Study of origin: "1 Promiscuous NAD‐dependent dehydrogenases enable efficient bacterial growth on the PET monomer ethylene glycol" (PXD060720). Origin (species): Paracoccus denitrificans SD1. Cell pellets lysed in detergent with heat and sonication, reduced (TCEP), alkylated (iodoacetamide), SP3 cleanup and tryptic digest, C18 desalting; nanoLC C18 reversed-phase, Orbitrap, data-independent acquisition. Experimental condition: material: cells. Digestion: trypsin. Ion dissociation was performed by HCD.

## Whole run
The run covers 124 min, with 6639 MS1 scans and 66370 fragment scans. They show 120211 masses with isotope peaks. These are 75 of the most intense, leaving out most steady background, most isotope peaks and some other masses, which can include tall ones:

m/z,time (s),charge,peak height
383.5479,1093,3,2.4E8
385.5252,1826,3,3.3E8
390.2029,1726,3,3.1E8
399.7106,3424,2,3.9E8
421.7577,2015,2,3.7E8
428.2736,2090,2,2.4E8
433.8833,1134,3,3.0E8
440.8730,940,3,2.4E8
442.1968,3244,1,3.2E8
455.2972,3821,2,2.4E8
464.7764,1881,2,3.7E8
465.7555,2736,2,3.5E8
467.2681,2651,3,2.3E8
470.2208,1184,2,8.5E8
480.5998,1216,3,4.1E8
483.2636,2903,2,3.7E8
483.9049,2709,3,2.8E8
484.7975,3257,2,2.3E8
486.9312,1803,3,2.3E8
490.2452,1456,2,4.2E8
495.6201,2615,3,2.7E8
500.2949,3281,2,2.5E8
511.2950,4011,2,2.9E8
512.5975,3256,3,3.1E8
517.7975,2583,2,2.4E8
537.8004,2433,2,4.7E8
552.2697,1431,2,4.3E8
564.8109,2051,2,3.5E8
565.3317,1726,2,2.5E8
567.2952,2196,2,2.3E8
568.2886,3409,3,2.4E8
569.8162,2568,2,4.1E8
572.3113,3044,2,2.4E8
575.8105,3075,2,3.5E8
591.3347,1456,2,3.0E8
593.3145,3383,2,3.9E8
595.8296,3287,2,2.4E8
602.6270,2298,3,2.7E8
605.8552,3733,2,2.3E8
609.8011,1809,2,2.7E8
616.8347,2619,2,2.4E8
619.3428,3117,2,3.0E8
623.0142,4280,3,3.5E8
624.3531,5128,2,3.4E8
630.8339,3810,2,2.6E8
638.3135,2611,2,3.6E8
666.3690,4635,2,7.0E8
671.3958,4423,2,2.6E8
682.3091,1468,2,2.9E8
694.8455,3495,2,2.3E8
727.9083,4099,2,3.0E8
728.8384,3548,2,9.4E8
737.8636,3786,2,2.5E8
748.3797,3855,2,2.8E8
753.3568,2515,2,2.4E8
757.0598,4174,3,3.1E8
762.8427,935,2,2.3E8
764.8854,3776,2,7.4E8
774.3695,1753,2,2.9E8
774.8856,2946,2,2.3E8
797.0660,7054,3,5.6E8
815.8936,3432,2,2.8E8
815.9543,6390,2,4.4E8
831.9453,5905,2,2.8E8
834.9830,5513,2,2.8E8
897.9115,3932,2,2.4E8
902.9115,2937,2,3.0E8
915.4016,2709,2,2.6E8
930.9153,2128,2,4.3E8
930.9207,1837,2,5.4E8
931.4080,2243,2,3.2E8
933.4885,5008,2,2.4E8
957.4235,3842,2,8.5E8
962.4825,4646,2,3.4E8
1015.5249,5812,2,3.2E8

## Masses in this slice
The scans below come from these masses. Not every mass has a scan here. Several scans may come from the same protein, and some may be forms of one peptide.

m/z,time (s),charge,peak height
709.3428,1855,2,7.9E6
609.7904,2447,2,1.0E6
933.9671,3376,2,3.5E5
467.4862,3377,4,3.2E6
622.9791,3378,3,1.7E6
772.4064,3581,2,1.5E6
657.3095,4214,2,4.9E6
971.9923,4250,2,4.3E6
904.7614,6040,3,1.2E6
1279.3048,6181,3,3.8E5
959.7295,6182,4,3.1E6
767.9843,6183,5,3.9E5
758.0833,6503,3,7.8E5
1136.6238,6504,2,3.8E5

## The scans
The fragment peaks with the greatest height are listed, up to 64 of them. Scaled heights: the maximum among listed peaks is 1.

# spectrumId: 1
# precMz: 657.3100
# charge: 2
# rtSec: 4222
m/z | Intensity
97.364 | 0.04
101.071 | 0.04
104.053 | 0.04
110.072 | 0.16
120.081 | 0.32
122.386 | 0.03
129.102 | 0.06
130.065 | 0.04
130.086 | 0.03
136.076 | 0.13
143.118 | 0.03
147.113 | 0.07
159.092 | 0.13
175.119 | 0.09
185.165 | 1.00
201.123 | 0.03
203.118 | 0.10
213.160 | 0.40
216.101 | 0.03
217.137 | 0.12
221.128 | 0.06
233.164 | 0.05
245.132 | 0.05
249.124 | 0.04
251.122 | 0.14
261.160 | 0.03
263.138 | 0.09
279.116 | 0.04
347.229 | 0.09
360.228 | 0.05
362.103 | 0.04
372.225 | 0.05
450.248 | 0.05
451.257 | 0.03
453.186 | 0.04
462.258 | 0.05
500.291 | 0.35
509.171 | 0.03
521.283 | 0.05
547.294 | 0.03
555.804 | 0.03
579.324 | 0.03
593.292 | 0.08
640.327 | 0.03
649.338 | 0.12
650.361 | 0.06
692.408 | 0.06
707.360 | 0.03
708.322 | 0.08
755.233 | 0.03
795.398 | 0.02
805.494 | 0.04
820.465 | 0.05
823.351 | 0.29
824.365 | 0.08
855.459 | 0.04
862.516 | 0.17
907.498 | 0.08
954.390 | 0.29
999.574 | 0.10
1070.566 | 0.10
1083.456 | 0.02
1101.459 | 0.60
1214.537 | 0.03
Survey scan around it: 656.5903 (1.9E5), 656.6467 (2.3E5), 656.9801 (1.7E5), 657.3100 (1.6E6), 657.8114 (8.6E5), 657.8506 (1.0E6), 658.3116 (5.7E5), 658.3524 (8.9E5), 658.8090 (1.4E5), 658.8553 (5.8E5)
Fragment assignments:
m/z 147.11: y1 +K
m/z 347.23: y3 +SL
m/z 462.26: y4 +D
m/z 593.29: y5 +M
m/z 708.32: y6 +D
m/z 823.35: y7 +D
m/z 954.39: y8 +M
m/z 1101.46: y9 +F
m/z 1214.54: y10 +I
m/z 213.16: b2 +VI
m/z 360.23: b3 +F
m/z 129.10: y1-H2O
m/z 130.09: y1-NH3
m/z 1083.46: y9-H2O
m/z 185.17: a2
m/z 201.12: int(SL)
m/z 233.16: int(IF-CO)
m/z 251.12: int(FM-CO)
m/z 261.16: int(IF)
m/z 279.12: int(FM)
m/z 362.10: int(MDD)
m/z 509.17: int(FMDD)
m/z 104.05: immonium M
m/z 120.08: immonium F
Peptide call: VIFMDDMDSLK (prob. 99%)
Likely interfering peptide: WEHGLLQYLR (2+), giving y1 175.12, b3 453.19, y4 579.32, y5 692.41, y6 805.49, y7 862.52, y8 999.57

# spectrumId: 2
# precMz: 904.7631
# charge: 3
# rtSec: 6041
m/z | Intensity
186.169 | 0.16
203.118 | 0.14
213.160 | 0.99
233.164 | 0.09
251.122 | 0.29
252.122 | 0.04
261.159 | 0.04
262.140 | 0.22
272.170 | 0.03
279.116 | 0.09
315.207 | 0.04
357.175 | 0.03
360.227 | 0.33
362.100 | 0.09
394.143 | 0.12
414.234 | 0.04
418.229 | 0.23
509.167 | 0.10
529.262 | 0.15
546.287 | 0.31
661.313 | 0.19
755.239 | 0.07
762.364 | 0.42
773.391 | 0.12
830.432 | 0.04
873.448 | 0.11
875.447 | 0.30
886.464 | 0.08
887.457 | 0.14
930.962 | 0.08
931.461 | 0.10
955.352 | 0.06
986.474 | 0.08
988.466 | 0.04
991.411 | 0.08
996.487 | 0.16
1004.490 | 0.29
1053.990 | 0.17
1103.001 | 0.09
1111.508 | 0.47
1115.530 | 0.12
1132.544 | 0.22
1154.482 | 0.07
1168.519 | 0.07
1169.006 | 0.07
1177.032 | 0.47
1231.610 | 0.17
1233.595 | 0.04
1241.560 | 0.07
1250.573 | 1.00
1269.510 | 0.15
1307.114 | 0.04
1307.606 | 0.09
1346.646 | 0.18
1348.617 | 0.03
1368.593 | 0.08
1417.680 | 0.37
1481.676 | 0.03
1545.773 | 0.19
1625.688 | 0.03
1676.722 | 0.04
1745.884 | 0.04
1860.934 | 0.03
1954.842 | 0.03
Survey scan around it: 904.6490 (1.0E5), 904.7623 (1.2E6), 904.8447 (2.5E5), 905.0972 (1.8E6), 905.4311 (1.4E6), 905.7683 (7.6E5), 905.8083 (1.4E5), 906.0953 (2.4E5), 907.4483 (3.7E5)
Relative to scan 1, the neutral mass is about 1398.66 Da heavier. Recurring here: scan 1's b2 and b3. Moved by the same mass: scan 1's y1 to 1545.77 (y14 here), y3 to 1745.88 (y16 here), y4 to 1860.93 (y17 here).
Fragment assignments:
m/z 262.14: y2 +DK
m/z 418.23: y4 +GV
m/z 546.29: y5 +Q
m/z 661.31: y6 +D
m/z 762.36: y7 +T
m/z 875.45: y8 +L
m/z 1004.49: y9 +E
m/z 1132.54: y10 +Q
m/z 1231.61: y11 +V
m/z 1346.65: y12 +D
m/z 1417.68: y13 +A
m/z 1545.77: y14 +K
m/z 773.39: y14++
m/z 1745.88: y16 +SL
m/z 873.45: y16++
m/z 1860.93: y17 +D
m/z 930.96: y17++
m/z 996.49: y18++ +M
m/z 1053.99: y19++ +D
m/z 1111.51: y20++ +D
m/z 1177.03: y21++ +M
m/z 1250.57: y22++ +F
m/z 1307.11: y23++ +I
m/z 213.16: b2 +VI
m/z 360.23: b3 +F
m/z 1481.68: b13
m/z 529.26: y5-NH3
m/z 986.47: y9-H2O
m/z 1115.53: y10-NH3
m/z 1103.00: y20-NH3++
m/z 1168.52: y21-NH3++
m/z 1241.56: y22-H2O++
m/z 1348.62: b12-H2O
m/z 233.16: int(IF-CO)
m/z 251.12: int(FM-CO)
m/z 261.16: int(IF)
m/z 279.12: int(FM)
m/z 357.18: int(VQE)
m/z 362.10: int(MDD)
m/z 394.14: int(FMD)
m/z 414.23: int(KADV)
m/z 509.17: int(FMDD)
m/z 931.46: y17++ isotope
m/z 1307.61: y23++ isotope
Peptide call: VIFMDDMDSLKADVQELTDQGVDK (prob. 99%)

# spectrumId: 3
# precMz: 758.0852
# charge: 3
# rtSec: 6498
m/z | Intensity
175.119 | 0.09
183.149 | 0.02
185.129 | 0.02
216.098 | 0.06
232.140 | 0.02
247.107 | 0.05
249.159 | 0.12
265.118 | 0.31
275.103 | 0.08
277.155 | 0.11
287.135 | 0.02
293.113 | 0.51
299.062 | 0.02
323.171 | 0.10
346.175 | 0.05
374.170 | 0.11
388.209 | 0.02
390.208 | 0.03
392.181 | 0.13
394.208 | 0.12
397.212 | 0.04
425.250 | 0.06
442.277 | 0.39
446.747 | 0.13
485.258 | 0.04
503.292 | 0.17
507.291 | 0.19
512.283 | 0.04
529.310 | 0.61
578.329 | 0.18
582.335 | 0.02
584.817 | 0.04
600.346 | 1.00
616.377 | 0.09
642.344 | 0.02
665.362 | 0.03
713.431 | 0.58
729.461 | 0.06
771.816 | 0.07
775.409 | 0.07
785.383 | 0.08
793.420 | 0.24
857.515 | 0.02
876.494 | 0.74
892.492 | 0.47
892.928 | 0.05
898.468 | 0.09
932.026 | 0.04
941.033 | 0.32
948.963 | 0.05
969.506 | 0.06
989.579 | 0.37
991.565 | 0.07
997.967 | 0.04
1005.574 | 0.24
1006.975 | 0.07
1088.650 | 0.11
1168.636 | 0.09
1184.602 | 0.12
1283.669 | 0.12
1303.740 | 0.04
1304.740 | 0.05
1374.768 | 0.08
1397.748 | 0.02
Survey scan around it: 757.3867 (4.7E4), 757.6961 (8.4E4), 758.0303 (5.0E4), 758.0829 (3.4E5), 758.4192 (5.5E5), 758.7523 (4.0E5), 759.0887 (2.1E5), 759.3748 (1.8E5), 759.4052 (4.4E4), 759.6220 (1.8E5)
Fragment assignments:
m/z 175.12: y1 +R
m/z 232.14: y2 +G
m/z 442.28: y4 +PL
m/z 529.31: y5 +S
m/z 600.35: y6 +A
m/z 713.43: y7 +L
m/z 876.49: y8 +Y
m/z 989.58: y9 +L
m/z 1088.65: y10 +V
m/z 1303.74: y12 +SQ
m/z 1374.77: y13 +A
m/z 941.03: y18++
m/z 293.11: b2 +EY
m/z 392.18: b3 +V
m/z 785.38: b7
m/z 898.47: b8 +I
m/z 969.51: b9 +A
m/z 1184.60: b11 +SQ
m/z 1283.67: b12 +V
m/z 425.25: y4-NH3
m/z 512.28: y5-NH3
m/z 582.34: y6-H2O
m/z 932.03: y18-H2O++
m/z 275.10: b2-H2O
m/z 374.17: b3-H2O
m/z 265.12: a2
m/z 185.13: int(AI)
m/z 216.10: int(SQ)
m/z 249.16: int(LY-CO)
m/z 277.16: int(LY)
m/z 287.14: int(ASQ)
m/z 323.17: int(PPQ)
m/z 394.21: int(PPQA)
m/z 507.29: int(PPQAI)
m/z 578.33: int(PPQAIA)
m/z 1304.74: y12 isotope
Peptide call: EYVPPQAIASQVLYLASPLGR (prob. 99%)

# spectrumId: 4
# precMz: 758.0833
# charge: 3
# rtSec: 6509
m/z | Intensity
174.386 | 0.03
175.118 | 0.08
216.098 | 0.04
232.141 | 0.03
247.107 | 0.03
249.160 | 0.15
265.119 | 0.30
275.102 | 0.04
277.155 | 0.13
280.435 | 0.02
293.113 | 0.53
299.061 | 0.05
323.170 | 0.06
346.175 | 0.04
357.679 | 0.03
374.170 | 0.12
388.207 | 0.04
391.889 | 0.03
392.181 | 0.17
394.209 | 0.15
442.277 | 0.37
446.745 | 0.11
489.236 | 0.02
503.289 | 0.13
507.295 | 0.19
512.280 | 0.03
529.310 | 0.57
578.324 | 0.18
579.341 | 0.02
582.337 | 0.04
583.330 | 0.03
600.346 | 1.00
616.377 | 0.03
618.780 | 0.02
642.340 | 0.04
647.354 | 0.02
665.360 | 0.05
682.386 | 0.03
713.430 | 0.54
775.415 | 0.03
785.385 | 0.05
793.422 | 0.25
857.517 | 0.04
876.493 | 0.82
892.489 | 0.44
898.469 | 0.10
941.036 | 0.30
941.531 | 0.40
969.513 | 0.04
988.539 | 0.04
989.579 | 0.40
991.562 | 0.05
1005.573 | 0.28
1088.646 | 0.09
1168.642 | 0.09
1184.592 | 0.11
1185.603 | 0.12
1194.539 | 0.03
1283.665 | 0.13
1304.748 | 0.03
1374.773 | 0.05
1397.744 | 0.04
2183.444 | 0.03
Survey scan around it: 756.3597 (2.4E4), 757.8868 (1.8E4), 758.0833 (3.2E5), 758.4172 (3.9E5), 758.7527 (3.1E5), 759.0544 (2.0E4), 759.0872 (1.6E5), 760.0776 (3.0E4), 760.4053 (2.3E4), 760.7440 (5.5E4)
The same precursor as scan 3 and at about the same time. Shared peaks include that scan's y5, y6, y7, y8, y9, y10, y13 and y18++.
Fragment assignments:
m/z 175.12: y1 +R
m/z 232.14: y2 +G
m/z 442.28: y4 +PL
m/z 529.31: y5 +S
m/z 600.35: y6 +A
m/z 713.43: y7 +L
m/z 876.49: y8 +Y
m/z 989.58: y9 +L
m/z 1088.65: y10 +V
m/z 1374.77: y13 +ASQ
m/z 941.04: y18++
m/z 293.11: b2 +EY
m/z 392.18: b3 +V
m/z 489.24: b4 +P
m/z 785.39: b7 +PQA
m/z 898.47: b8 +I
m/z 969.51: b9 +A
m/z 1184.59: b11 +SQ
m/z 1283.67: b12 +V
m/z 512.28: y5-NH3
m/z 582.34: y6-H2O
m/z 275.10: b2-H2O
m/z 374.17: b3-H2O
m/z 265.12: a2
m/z 216.10: int(SQ)
m/z 249.16: int(LY-CO)
m/z 277.16: int(LY)
m/z 323.17: int(PPQ)
m/z 394.21: int(PPQA)
m/z 507.30: int(PPQAI)
m/z 941.53: y18++ isotope
m/z 1185.60: b11 isotope
Peptide call: EYVPPQAIASQVLYLASPLGR (prob. 99%)

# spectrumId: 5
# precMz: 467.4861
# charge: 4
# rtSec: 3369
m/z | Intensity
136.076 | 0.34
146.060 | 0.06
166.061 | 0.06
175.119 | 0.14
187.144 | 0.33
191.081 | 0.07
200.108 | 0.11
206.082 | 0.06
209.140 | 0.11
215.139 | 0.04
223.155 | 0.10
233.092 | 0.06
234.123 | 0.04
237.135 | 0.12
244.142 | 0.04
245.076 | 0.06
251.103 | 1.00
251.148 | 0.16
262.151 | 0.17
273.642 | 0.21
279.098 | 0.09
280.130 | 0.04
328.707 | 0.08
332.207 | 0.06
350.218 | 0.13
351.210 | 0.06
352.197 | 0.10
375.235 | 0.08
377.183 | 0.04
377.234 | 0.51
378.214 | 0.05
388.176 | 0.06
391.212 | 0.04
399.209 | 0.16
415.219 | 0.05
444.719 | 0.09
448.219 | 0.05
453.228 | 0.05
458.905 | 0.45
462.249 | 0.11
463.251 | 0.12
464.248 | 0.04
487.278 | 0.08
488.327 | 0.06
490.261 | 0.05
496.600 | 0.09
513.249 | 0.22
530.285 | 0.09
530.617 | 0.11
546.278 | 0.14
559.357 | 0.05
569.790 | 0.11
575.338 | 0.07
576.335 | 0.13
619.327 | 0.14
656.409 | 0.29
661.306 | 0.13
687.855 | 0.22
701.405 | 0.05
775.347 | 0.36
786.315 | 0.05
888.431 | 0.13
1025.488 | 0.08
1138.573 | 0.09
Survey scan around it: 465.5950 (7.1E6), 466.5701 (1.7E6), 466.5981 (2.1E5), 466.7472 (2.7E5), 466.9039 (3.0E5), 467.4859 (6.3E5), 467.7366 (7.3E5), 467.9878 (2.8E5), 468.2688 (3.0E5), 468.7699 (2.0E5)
Fragment assignments:
m/z 175.12: y1 +R
m/z 262.15: y2 +S
m/z 399.21: y3 +H
m/z 200.11: y3++
m/z 546.28: y4 +F
m/z 273.64: y4++
m/z 661.31: y5 +D
m/z 775.35: y6 +N
m/z 388.18: y6++
m/z 888.43: y7 +I
m/z 444.72: y7++
m/z 1025.49: y8 +H
m/z 513.25: y8++
m/z 1138.57: y9 +L
m/z 569.79: y9++
m/z 619.33: y10++ +V
m/z 687.86: y11++ +H
m/z 458.91: y11+++
m/z 496.60: y12+++ +L
m/z 530.29: y13+++ +T
m/z 279.10: b2 +DY
m/z 244.14: y2-H2O
m/z 251.10: a2
m/z 187.14: int(TL-CO)
m/z 209.14: int(HV-CO)
m/z 215.14: int(TL)
m/z 223.16: int(LH-CO)
m/z 237.14: int(HV)
m/z 251.15: int(LH)
m/z 350.22: int(LHV)
m/z 352.20: int(TLH)
m/z 487.28: int(HVLH)
m/z 136.08: immonium Y
m/z 530.62: y13+++ isotope
Peptide call: DYTLHVLHINDFHSR (prob. 99%)

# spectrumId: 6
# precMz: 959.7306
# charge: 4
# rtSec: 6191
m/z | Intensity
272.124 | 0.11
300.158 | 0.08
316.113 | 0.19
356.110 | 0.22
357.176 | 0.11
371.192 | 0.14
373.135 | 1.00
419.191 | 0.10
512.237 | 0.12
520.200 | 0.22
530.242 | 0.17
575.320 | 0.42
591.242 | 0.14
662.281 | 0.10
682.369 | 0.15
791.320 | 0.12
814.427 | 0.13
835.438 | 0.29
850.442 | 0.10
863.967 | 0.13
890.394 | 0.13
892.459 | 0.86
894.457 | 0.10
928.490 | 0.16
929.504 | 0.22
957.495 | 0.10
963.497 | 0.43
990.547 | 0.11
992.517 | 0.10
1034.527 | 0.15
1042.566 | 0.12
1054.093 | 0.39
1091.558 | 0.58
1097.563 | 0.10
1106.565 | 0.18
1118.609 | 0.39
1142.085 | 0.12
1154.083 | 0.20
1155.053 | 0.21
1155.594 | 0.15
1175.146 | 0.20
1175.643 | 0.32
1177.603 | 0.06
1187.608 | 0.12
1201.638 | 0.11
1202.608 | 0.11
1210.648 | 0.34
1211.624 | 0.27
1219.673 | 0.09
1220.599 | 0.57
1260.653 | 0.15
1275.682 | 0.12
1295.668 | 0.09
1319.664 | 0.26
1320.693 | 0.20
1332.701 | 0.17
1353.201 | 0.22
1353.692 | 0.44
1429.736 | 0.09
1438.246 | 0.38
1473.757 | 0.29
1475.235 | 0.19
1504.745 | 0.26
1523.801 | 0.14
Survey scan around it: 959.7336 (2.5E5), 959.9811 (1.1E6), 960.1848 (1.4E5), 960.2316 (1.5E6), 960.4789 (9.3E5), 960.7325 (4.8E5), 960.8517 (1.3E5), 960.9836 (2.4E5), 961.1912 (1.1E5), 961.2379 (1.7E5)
Fragment assignments:
m/z 575.32: y5
m/z 835.44: y7 +PY
m/z 892.46: y8 +G
m/z 963.50: y9 +A
m/z 1034.53: y10 +A
m/z 1091.56: y11 +G
m/z 1220.60: y12 +E
m/z 1319.66: y13 +V
m/z 1504.75: y15 +GQ
m/z 1154.08: y23++
m/z 1295.67: y26++ +AVI
m/z 1353.20: y27++ +D
m/z 1438.25: y29++ +GI
m/z 1473.76: y30++ +A
m/z 373.14: b3 +DQE
m/z 520.20: b4 +F
m/z 591.24: b5 +A
m/z 662.28: b6 +A
m/z 791.32: b7 +E
m/z 890.39: b8 +V
m/z 356.11: b3-NH3
m/z 272.12: int(AAE)
m/z 300.16: int(AEV)
m/z 357.18: int(QVE)
m/z 371.19: int(AAEV)
m/z 419.19: int(EFAA)
m/z 1353.69: y27++ isotope
Peptide call: DQEFAAEVAGIDAVIGGHSHTLLGQVEGAAGPYPTMVK (prob. 99%)

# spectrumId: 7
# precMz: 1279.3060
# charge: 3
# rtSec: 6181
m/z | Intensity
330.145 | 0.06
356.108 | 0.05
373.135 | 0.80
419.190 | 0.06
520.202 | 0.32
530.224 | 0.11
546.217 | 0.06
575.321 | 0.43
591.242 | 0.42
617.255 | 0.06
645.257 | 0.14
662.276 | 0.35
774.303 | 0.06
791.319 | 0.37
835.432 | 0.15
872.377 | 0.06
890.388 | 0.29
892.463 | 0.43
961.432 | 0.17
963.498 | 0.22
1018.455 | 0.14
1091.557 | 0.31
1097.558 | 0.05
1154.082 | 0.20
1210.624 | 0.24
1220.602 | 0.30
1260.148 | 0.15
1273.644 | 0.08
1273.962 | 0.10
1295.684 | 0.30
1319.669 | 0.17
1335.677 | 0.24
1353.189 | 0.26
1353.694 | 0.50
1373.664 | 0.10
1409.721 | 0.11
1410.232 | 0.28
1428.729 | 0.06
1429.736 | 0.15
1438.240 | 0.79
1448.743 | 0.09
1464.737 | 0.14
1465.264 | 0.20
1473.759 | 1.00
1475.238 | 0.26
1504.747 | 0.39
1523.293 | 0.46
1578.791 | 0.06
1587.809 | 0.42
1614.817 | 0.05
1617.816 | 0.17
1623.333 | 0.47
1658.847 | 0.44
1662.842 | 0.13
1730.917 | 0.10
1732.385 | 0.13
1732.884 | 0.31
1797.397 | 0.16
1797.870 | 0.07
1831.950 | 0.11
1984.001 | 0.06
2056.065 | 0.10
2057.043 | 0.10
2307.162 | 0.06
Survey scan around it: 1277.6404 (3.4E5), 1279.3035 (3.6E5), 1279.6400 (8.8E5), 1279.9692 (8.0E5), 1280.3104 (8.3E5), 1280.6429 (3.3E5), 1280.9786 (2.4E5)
Same neutral mass as scan 6, at another charge and at about the same time. Shared peaks include scan 6's y12, y13, y15, y23++, y26++, y27++, y29++ and y30++.
Fragment assignments:
m/z 575.32: y5
m/z 835.43: y7 +PY
m/z 892.46: y8 +G
m/z 963.50: y9 +A
m/z 1091.56: y11 +GA
m/z 1220.60: y12 +E
m/z 1319.67: y13 +V
m/z 1504.75: y15 +GQ
m/z 1617.82: y16 +L
m/z 1730.92: y17 +L
m/z 1831.95: y18 +T
m/z 2056.07: y20 +SH
m/z 2307.16: y23 +GGH
m/z 1154.08: y23++
m/z 1210.62: y24++ +I
m/z 1260.15: y25++ +V
m/z 1295.68: y26++ +A
m/z 1353.19: y27++ +D
m/z 1409.72: y28++ +I
m/z 1438.24: y29++ +G
m/z 1473.76: y30++ +A
m/z 1523.29: y31++ +V
m/z 1587.81: y32++ +E
m/z 1623.33: y33++ +A
m/z 1658.85: y34++ +A
m/z 1732.39: y35++ +F
m/z 373.14: b3 +DQE
m/z 520.20: b4 +F
m/z 591.24: b5 +A
m/z 662.28: b6 +A
m/z 791.32: b7 +E
m/z 890.39: b8 +V
m/z 961.43: b9 +A
m/z 1018.46: b10 +G
m/z 1429.74: y14-H2O
m/z 1464.74: y30-H2O++
m/z 1465.26: y30-NH3++
m/z 1578.79: y32-H2O++
m/z 1614.82: y33-NH3++
m/z 356.11: b3-NH3
m/z 645.26: b6-NH3
m/z 774.30: b7-NH3
m/z 872.38: b8-H2O
m/z 1273.64: parent-NH3+++
m/z 330.15: int(PTM)
m/z 419.19: int(EFAA)
m/z 1353.69: y27++ isotope
m/z 1410.23: y28++ isotope
m/z 1732.88: y35++ isotope
Peptide call: DQEFAAEVAGIDAVIGGHSHTLLGQVEGAAGPYPTMVK (prob. 99%)

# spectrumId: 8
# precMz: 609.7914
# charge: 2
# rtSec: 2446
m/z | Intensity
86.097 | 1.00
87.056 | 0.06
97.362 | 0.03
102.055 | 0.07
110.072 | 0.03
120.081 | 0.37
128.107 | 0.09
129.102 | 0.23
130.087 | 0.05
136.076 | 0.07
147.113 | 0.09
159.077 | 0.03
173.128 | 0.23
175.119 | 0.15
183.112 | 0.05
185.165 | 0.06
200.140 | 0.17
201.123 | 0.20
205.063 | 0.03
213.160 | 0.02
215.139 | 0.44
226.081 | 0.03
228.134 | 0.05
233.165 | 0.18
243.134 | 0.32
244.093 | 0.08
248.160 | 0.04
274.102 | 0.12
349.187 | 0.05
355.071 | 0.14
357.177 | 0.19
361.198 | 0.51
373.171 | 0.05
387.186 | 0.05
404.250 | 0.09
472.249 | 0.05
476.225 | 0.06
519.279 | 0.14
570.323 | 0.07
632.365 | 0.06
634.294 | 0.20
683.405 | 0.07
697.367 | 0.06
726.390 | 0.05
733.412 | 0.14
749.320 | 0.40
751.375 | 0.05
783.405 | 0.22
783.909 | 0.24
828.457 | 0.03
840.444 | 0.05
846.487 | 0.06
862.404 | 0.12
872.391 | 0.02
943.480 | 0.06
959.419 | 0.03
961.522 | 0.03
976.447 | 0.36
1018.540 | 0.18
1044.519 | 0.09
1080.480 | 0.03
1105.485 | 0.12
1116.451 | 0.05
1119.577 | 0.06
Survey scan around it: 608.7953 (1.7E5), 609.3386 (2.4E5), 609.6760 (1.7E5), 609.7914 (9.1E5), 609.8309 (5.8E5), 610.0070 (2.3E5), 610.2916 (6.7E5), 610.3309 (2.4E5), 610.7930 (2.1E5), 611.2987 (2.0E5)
Fragment assignments:
m/z 175.12: y1 +R
m/z 361.20: y2 +W
m/z 476.23: y3 +D
m/z 634.29: y5 +SA
m/z 749.32: y6 +D
m/z 862.40: y7 +I
m/z 976.45: y8 +N
m/z 1105.49: y9 +E
m/z 243.13: b2 +IE
m/z 357.18: b3 +N
m/z 959.42: y8-NH3
m/z 215.14: a2
m/z 159.08: int(SA)
m/z 226.08: int(EN-H2O)
m/z 244.09: int(EN)
m/z 274.10: int(DSA)
m/z 387.19: int(IDSA)
m/z 86.10: immonium L/I
m/z 87.06: immonium N
m/z 102.06: immonium E
Peptide call: IENIDSADWR (prob. 99%)
Likely interfering peptide: GGIKDVLVTNEVREPAK (3+), giving y1 147.11, b3 228.13, b6 570.32, b7 683.41, y7 828.46

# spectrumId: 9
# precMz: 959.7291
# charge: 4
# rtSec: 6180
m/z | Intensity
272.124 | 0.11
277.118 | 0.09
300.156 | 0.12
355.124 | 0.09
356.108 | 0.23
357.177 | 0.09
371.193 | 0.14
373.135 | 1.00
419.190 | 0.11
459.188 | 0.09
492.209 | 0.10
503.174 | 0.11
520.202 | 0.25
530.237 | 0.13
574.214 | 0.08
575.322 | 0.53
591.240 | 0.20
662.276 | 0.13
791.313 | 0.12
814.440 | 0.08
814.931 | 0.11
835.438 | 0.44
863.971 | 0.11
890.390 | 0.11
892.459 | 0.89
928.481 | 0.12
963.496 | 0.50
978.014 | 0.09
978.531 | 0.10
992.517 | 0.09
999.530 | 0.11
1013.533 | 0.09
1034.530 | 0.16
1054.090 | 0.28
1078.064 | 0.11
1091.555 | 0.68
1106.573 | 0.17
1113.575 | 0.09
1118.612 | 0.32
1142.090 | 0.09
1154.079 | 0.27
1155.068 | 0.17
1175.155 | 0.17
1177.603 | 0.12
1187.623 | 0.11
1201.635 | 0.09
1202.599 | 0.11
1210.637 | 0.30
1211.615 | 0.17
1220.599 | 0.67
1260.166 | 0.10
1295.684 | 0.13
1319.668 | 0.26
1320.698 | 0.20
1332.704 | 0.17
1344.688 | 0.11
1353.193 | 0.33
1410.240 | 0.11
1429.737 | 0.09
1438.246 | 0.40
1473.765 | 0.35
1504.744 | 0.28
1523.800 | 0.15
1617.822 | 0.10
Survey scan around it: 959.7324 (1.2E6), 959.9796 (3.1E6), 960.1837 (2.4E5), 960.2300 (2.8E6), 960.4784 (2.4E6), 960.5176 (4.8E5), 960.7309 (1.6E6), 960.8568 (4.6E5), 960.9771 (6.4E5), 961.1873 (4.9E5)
The same precursor as scan 6 and at about the same time. Shared peaks include that scan's y12, y13, y15, y23++, y26++, y27++, y29++ and y30++.
Fragment assignments:
m/z 575.32: y5
m/z 835.44: y7 +PY
m/z 892.46: y8 +G
m/z 963.50: y9 +A
m/z 1034.53: y10 +A
m/z 1091.56: y11 +G
m/z 1220.60: y12 +E
m/z 1319.67: y13 +V
m/z 1504.74: y15 +GQ
m/z 1617.82: y16 +L
m/z 1154.08: y23++
m/z 1260.17: y25++ +VI
m/z 1295.68: y26++ +A
m/z 1353.19: y27++ +D
m/z 1438.25: y29++ +GI
m/z 1473.77: y30++ +A
m/z 373.14: b3 +DQE
m/z 520.20: b4 +F
m/z 591.24: b5 +A
m/z 662.28: b6 +A
m/z 791.31: b7 +E
m/z 890.39: b8 +V
m/z 1202.60: y12-H2O
m/z 1344.69: y27-NH3++
m/z 355.12: b3-H2O
m/z 356.11: b3-NH3
m/z 503.17: b4-NH3
m/z 574.21: b5-NH3
m/z 492.21: a4
m/z 272.12: int(AAE)
m/z 277.12: int(EF)
m/z 300.16: int(AEV)
m/z 357.18: int(QVE)
m/z 371.19: int(AAEV)
m/z 419.19: int(EFAA)
Peptide call: DQEFAAEVAGIDAVIGGHSHTLLGQVEGAAGPYPTMVK (prob. 99%)

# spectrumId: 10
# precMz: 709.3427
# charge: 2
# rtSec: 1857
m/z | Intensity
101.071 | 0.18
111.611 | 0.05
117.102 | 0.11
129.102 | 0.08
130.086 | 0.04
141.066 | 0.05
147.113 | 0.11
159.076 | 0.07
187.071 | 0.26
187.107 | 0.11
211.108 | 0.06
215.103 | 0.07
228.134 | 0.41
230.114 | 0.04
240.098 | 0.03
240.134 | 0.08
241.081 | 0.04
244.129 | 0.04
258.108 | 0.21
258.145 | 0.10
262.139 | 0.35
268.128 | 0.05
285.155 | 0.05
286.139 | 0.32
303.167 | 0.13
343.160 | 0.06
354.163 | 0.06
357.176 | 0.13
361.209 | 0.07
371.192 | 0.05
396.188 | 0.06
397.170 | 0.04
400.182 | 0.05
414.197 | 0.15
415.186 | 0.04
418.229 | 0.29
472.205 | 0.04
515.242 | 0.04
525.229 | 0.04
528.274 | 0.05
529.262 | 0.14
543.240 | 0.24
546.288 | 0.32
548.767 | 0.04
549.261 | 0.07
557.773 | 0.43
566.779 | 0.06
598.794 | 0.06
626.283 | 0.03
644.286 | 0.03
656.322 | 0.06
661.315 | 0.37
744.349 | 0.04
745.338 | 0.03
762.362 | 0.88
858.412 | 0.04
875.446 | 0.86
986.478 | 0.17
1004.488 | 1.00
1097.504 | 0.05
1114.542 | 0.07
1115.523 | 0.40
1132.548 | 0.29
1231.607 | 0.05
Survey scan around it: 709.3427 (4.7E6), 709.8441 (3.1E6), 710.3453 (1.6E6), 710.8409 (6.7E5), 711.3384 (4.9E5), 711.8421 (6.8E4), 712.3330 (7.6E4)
Compared with scan 2, the neutral mass is about 1294.60 Da lighter. Recurring here: that scan's y4, y5, y6, y7, y8, y9, y10 and y11.
Fragment assignments:
m/z 147.11: y1 +K
m/z 262.14: y2 +D
m/z 361.21: y3 +V
m/z 418.23: y4 +G
m/z 546.29: y5 +Q
m/z 661.32: y6 +D
m/z 762.36: y7 +T
m/z 875.45: y8 +L
m/z 1004.49: y9 +E
m/z 1132.55: y10 +Q
m/z 566.78: y10++
m/z 1231.61: y11 +V
m/z 187.07: b2 +AD
m/z 286.14: b3 +V
m/z 414.20: b4 +Q
m/z 543.24: b5 +E
m/z 656.32: b6 +L
m/z 129.10: y1-H2O
m/z 130.09: y1-NH3
m/z 244.13: y2-H2O
m/z 528.27: y5-H2O
m/z 529.26: y5-NH3
m/z 644.29: y6-NH3
m/z 744.35: y7-H2O
m/z 745.34: y7-NH3
m/z 858.41: y8-NH3
m/z 986.48: y9-H2O
m/z 1114.54: y10-H2O
m/z 1115.52: y10-NH3
m/z 557.77: y10-H2O++
m/z 268.13: b3-H2O
m/z 396.19: b4-H2O
m/z 397.17: b4-NH3
m/z 525.23: b5-H2O
m/z 159.08: a2
m/z 258.15: a3
m/z 515.24: a5
m/z 187.11: int(DV-CO)
m/z 215.10: int(DV)
m/z 228.13: int(VQ)
m/z 230.11: int(QE-CO)
m/z 240.10: int(QE-H2O)
m/z 258.11: int(QE)
m/z 285.16: int(QGV)
m/z 343.16: int(DVQ)
m/z 357.18: int(VQE)
m/z 371.19: int(QEL)
m/z 400.18: int(DQGV)
m/z 472.21: int(DVQE)
m/z 101.07: immonium Q
Peptide call: ADVQELTDQGVDK (prob. 99%)

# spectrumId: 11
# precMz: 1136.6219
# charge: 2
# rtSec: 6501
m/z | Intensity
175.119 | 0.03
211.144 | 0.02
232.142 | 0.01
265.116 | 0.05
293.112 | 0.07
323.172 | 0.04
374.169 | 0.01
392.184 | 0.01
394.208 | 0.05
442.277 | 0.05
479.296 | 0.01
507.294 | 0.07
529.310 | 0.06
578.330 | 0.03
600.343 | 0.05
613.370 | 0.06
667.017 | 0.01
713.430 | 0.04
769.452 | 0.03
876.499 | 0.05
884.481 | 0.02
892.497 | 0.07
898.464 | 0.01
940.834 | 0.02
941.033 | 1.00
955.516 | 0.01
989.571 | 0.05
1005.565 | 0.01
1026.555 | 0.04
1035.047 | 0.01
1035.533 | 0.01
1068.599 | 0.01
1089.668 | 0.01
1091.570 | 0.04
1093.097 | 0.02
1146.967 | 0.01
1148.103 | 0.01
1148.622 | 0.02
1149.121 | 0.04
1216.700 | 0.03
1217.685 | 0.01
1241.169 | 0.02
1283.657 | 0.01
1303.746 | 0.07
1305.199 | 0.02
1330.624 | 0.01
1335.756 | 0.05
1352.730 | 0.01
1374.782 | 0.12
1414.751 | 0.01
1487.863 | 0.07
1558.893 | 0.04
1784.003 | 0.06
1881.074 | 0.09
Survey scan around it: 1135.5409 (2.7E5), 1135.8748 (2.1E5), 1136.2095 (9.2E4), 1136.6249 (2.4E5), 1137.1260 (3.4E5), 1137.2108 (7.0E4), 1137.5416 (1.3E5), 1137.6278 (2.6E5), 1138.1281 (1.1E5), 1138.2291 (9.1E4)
Same neutral mass as scan 4, in a different charge state and at about the same time. Recurring here: that scan's y4, y5, y6, y7, y8, y9, y13 and y18++.
Fragment assignments:
m/z 175.12: y1 +R
m/z 232.14: y2 +G
m/z 442.28: y4 +PL
m/z 529.31: y5 +S
m/z 600.34: y6 +A
m/z 713.43: y7 +L
m/z 876.50: y8 +Y
m/z 989.57: y9 +L
m/z 1216.70: y11 +QV
m/z 1303.75: y12 +S
m/z 1374.78: y13 +A
m/z 1487.86: y14 +I
m/z 1558.89: y15 +A
m/z 1784.00: y17 +PQ
m/z 892.50: y17++
m/z 1881.07: y18 +P
m/z 941.03: y18++
m/z 293.11: b2 +EY
m/z 392.18: b3 +V
m/z 898.46: b8
m/z 1283.66: b12
m/z 374.17: b3-H2O
m/z 265.12: a2
m/z 211.14: int(PL)
m/z 323.17: int(PPQ)
m/z 394.21: int(PPQA)
m/z 507.29: int(PPQAI)
m/z 578.33: int(PPQAIA)
Peptide call: EYVPPQAIASQVLYLASPLGR (prob. 99%)

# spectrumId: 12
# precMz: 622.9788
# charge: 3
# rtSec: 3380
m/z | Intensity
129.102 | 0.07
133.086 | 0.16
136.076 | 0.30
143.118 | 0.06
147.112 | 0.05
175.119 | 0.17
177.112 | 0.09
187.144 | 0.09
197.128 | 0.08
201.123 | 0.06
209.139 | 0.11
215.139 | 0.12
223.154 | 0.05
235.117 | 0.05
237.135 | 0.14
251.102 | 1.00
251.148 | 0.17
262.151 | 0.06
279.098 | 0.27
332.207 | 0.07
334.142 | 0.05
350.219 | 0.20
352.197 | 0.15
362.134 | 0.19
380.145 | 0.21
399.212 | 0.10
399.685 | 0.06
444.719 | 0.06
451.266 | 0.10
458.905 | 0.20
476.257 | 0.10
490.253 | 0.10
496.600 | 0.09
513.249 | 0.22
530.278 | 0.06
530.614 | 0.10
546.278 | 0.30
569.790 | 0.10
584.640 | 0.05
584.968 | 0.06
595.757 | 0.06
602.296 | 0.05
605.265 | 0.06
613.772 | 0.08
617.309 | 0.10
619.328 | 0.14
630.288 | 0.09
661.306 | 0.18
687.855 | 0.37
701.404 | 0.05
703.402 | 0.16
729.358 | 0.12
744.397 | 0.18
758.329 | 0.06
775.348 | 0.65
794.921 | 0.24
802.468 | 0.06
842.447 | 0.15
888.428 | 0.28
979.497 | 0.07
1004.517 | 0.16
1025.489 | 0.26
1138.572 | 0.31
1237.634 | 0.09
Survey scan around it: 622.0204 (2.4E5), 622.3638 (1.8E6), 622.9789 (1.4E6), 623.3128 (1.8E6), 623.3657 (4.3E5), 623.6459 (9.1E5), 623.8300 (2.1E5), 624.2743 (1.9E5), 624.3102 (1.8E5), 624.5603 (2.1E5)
The same neutral mass as scan 5, in a different charge state and at about the same time. Shared peaks include that scan's y7++, y8, y8++, y9, y9++, y10++, y11++ and y12+++.
Fragment assignments:
m/z 175.12: y1 +R
m/z 262.15: y2 +S
m/z 399.21: y3 +H
m/z 546.28: y4 +F
m/z 661.31: y5 +D
m/z 775.35: y6 +N
m/z 888.43: y7 +I
m/z 444.72: y7++
m/z 1025.49: y8 +H
m/z 513.25: y8++
m/z 1138.57: y9 +L
m/z 569.79: y9++
m/z 1237.63: y10 +V
m/z 619.33: y10++
m/z 687.86: y11++ +H
m/z 744.40: y12++ +L
m/z 496.60: y12+++
m/z 794.92: y13++ +T
m/z 584.64: y14+++ +Y
m/z 279.10: b2 +DY
m/z 380.15: b3 +T
m/z 630.29: b5 +LH
m/z 729.36: b6 +V
m/z 842.45: b7 +L
m/z 979.50: b8 +H
m/z 490.25: b8++
m/z 362.13: b3-H2O
m/z 251.10: a2
m/z 602.30: a5
m/z 617.31: parent-NH3+++
m/z 187.14: int(TL-CO)
m/z 197.13: int(TL-H2O)
m/z 209.14: int(HV-CO)
m/z 215.14: int(TL)
m/z 223.15: int(LH-CO)
m/z 237.14: int(HV)
m/z 251.15: int(LH)
m/z 350.22: int(LHV)
m/z 352.20: int(TLH)
m/z 451.27: int(TLHV)
m/z 136.08: immonium Y
Peptide call: DYTLHVLHINDFHSR (prob. 99%)

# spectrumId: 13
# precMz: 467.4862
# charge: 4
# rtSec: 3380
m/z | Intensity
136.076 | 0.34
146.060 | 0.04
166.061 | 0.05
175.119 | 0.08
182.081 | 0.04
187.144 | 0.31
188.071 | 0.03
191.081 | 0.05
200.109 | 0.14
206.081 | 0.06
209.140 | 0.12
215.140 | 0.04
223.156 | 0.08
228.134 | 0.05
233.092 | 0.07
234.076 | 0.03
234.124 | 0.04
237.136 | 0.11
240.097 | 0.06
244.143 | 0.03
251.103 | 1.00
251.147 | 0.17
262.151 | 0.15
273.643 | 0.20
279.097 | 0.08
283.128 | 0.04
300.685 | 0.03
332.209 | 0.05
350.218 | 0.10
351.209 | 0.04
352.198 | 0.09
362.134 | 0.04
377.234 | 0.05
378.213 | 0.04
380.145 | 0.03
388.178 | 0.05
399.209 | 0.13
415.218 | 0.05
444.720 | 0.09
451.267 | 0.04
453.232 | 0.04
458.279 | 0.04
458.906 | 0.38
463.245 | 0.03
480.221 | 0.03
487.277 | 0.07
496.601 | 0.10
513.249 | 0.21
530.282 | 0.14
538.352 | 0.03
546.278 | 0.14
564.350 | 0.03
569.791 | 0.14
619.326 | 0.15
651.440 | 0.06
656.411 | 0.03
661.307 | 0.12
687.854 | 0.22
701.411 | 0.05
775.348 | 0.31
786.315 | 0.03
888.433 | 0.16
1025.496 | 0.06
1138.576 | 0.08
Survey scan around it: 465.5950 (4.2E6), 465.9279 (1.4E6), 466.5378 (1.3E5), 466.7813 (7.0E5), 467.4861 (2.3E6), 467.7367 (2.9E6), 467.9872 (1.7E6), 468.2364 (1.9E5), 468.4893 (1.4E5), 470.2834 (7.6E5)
Same precursor as scan 5 and at about the same time. Shared peaks include that scan's y8++, y9, y9++, y10++, y11++, y11+++, y12+++ and y13+++.
Fragment assignments:
m/z 175.12: y1 +R
m/z 262.15: y2 +S
m/z 399.21: y3 +H
m/z 200.11: y3++
m/z 546.28: y4 +F
m/z 273.64: y4++
m/z 661.31: y5 +D
m/z 775.35: y6 +N
m/z 388.18: y6++
m/z 888.43: y7 +I
m/z 444.72: y7++
m/z 1025.50: y8 +H
m/z 513.25: y8++
m/z 1138.58: y9 +L
m/z 569.79: y9++
m/z 619.33: y10++ +V
m/z 687.85: y11++ +H
m/z 458.91: y11+++
m/z 496.60: y12+++ +L
m/z 530.28: y13+++ +T
m/z 279.10: b2 +DY
m/z 380.15: b3 +T
m/z 244.14: y2-H2O
m/z 362.13: b3-H2O
m/z 251.10: a2
m/z 187.14: int(TL-CO)
m/z 209.14: int(HV-CO)
m/z 215.14: int(TL)
m/z 228.13: int(IN)
m/z 237.14: int(HV)
m/z 350.22: int(LHV)
m/z 352.20: int(TLH)
m/z 451.27: int(TLHV)
m/z 480.22: int(HIND)
m/z 487.28: int(HVLH)
m/z 136.08: immonium Y
Peptide call: DYTLHVLHINDFHSR (prob. 99%)

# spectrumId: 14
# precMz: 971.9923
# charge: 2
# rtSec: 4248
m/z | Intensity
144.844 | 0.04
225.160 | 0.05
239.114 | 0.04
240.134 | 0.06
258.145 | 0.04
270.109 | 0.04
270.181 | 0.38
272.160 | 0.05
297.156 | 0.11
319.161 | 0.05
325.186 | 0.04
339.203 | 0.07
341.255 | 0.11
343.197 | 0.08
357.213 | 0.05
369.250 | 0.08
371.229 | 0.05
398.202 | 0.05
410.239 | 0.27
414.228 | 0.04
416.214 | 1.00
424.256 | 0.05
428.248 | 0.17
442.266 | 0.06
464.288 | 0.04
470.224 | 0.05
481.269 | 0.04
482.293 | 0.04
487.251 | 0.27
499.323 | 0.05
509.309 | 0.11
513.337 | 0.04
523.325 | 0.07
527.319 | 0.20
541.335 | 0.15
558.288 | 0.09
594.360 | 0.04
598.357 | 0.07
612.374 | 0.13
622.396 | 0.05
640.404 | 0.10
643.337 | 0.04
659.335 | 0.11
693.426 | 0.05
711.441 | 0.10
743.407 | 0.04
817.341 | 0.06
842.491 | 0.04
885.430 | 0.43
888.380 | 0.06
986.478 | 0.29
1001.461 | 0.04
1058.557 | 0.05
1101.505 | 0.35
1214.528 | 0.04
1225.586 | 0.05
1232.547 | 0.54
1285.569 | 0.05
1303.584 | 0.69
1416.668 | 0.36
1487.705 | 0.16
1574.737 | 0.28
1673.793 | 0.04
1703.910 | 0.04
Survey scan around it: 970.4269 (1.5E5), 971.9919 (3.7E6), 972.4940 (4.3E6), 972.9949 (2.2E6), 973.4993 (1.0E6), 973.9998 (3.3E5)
Fragment assignments:
m/z 319.16: y3 +GDK
m/z 416.21: y4 +P
m/z 487.25: y5 +A
m/z 558.29: y6 +A
m/z 659.34: y7 +T
m/z 885.43: y9 +PE
m/z 986.48: y10 +T
m/z 1101.51: y11 +D
m/z 1232.55: y12 +M
m/z 1303.58: y13 +A
m/z 1416.67: y14 +L
m/z 1487.71: y15 +A
m/z 1574.74: y16 +S
m/z 1673.79: y17 +V
m/z 270.18: b3 +VGI
m/z 369.25: b4 +V
m/z 527.32: b6 +SA
m/z 640.40: b7 +L
m/z 711.44: b8 +A
m/z 1058.56: b11 +MDT
m/z 398.20: y4-H2O
m/z 470.22: y5-NH3
m/z 1214.53: y12-H2O
m/z 1285.57: y13-H2O
m/z 509.31: b6-H2O
m/z 622.40: b7-H2O
m/z 693.43: b8-H2O
m/z 341.26: a4
m/z 499.32: a6
m/z 240.13: int(AAP)
m/z 258.15: int(VSA)
m/z 270.11: int(PGD)
m/z 272.16: int(SAL)
m/z 297.16: int(AAPG)
m/z 343.20: int(SALA)
m/z 357.21: int(GIVS)
m/z 371.23: int(IVSA)
Peptide call: VGIVSALAMDTPETAAPGDK (prob. 99%)

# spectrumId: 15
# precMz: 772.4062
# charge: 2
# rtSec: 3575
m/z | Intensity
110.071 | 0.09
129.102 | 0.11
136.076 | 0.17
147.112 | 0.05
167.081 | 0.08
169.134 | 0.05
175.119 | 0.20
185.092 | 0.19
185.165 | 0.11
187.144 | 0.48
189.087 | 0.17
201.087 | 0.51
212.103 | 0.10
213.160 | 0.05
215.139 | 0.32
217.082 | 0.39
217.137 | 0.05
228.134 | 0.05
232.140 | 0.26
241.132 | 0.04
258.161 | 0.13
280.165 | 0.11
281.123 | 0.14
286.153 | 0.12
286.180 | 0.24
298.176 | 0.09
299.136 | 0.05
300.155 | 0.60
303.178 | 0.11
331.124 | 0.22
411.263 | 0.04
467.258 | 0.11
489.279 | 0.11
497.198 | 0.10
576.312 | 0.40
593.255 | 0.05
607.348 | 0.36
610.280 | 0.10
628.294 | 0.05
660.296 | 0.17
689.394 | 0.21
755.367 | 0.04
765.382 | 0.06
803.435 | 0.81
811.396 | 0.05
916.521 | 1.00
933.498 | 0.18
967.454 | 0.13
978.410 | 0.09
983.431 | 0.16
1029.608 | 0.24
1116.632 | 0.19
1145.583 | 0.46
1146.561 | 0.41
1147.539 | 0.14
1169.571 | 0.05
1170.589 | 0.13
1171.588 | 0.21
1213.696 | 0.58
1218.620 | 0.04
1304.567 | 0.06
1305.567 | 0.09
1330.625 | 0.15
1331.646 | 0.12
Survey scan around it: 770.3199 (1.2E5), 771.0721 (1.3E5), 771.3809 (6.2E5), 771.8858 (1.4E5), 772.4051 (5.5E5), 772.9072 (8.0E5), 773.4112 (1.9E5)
Fragment assignments:
m/z 175.12: y1 +R
m/z 232.14: y2 +G
m/z 303.18: y3 +A
m/z 489.28: y5 +SV
m/z 576.31: y6 +S
m/z 689.39: y7 +I
m/z 803.44: y8 +N
m/z 916.52: y9 +I
m/z 1029.61: y10 +I
m/z 1116.63: y11 +S
m/z 1213.70: y12 +P
m/z 607.35: y12++
m/z 217.08: b2 +SE
m/z 331.12: b3 +N
m/z 628.29: b6 +PSI
m/z 286.15: y3-NH3
m/z 497.20: b5-H2O
m/z 610.28: b6-H2O
m/z 189.09: a2
m/z 167.08: int(PS-H2O)
m/z 185.09: int(PS)
m/z 212.10: int(NP)
m/z 228.13: int(IN)
m/z 280.17: int(PSI-H2O)
m/z 281.12: int(NPS-H2O)
m/z 298.18: int(PSI)
m/z 299.14: int(NPS)
m/z 411.26: int(PSII)
Peptide call: SENPSIINISSVAGR (prob. 99%)

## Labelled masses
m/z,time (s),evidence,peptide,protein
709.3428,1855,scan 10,ADVQELTDQGVDK,5'-Nucleotidase domain protein (A1B622)
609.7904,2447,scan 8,IENIDSADWR,Short-chain dehydrogenase/reductase SDR (A1B7Z6)
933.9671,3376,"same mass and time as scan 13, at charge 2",DYTLHVLHINDFHSR,5'-Nucleotidase domain protein (A1B622)
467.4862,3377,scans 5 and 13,DYTLHVLHINDFHSR,5'-Nucleotidase domain protein (A1B622)
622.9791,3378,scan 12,DYTLHVLHINDFHSR,5'-Nucleotidase domain protein (A1B622)
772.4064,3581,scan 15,SENPSIINISSVAGR,Short-chain dehydrogenase/reductase SDR (A1B7Z6)
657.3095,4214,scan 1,VIFMDDMDSLK,5'-Nucleotidase domain protein (A1B622)
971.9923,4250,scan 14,VGIVSALAMDTPETAAPGDK,5'-Nucleotidase domain protein (A1B622)
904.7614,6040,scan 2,VIFMDDMDSLKADVQELTDQGVDK,5'-Nucleotidase domain protein (A1B622)
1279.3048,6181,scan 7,DQEFAAEVAGIDAVIGGHSHTLLGQVEGAAGPYPTMVK,5'-Nucleotidase domain protein (A1B622)
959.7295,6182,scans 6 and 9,DQEFAAEVAGIDAVIGGHSHTLLGQVEGAAGPYPTMVK,5'-Nucleotidase domain protein (A1B622)
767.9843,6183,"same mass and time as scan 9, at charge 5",DQEFAAEVAGIDAVIGGHSHTLLGQVEGAAGPYPTMVK,5'-Nucleotidase domain protein (A1B622)
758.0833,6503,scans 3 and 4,EYVPPQAIASQVLYLASPLGR,Short-chain dehydrogenase/reductase SDR (A1B7Z6)
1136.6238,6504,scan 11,EYVPPQAIASQVLYLASPLGR,Short-chain dehydrogenase/reductase SDR (A1B7Z6)

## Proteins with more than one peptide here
- Scans 1, 2, 5, 6, 7, 9, 10, 12, 13 and 14: 6 peptides of 5'-Nucleotidase domain protein (Pden_2882, A1B622). These scans cover residues 22-36, 172-215 and 227-264 of its 533 residues.
- Scans 3, 4, 8, 11 and 15: 3 peptides of Short-chain dehydrogenase/reductase SDR (Pden_3572, A1B7Z6). These scans cover residues 94-103, 127-141 and 218-238 of its 255 residues.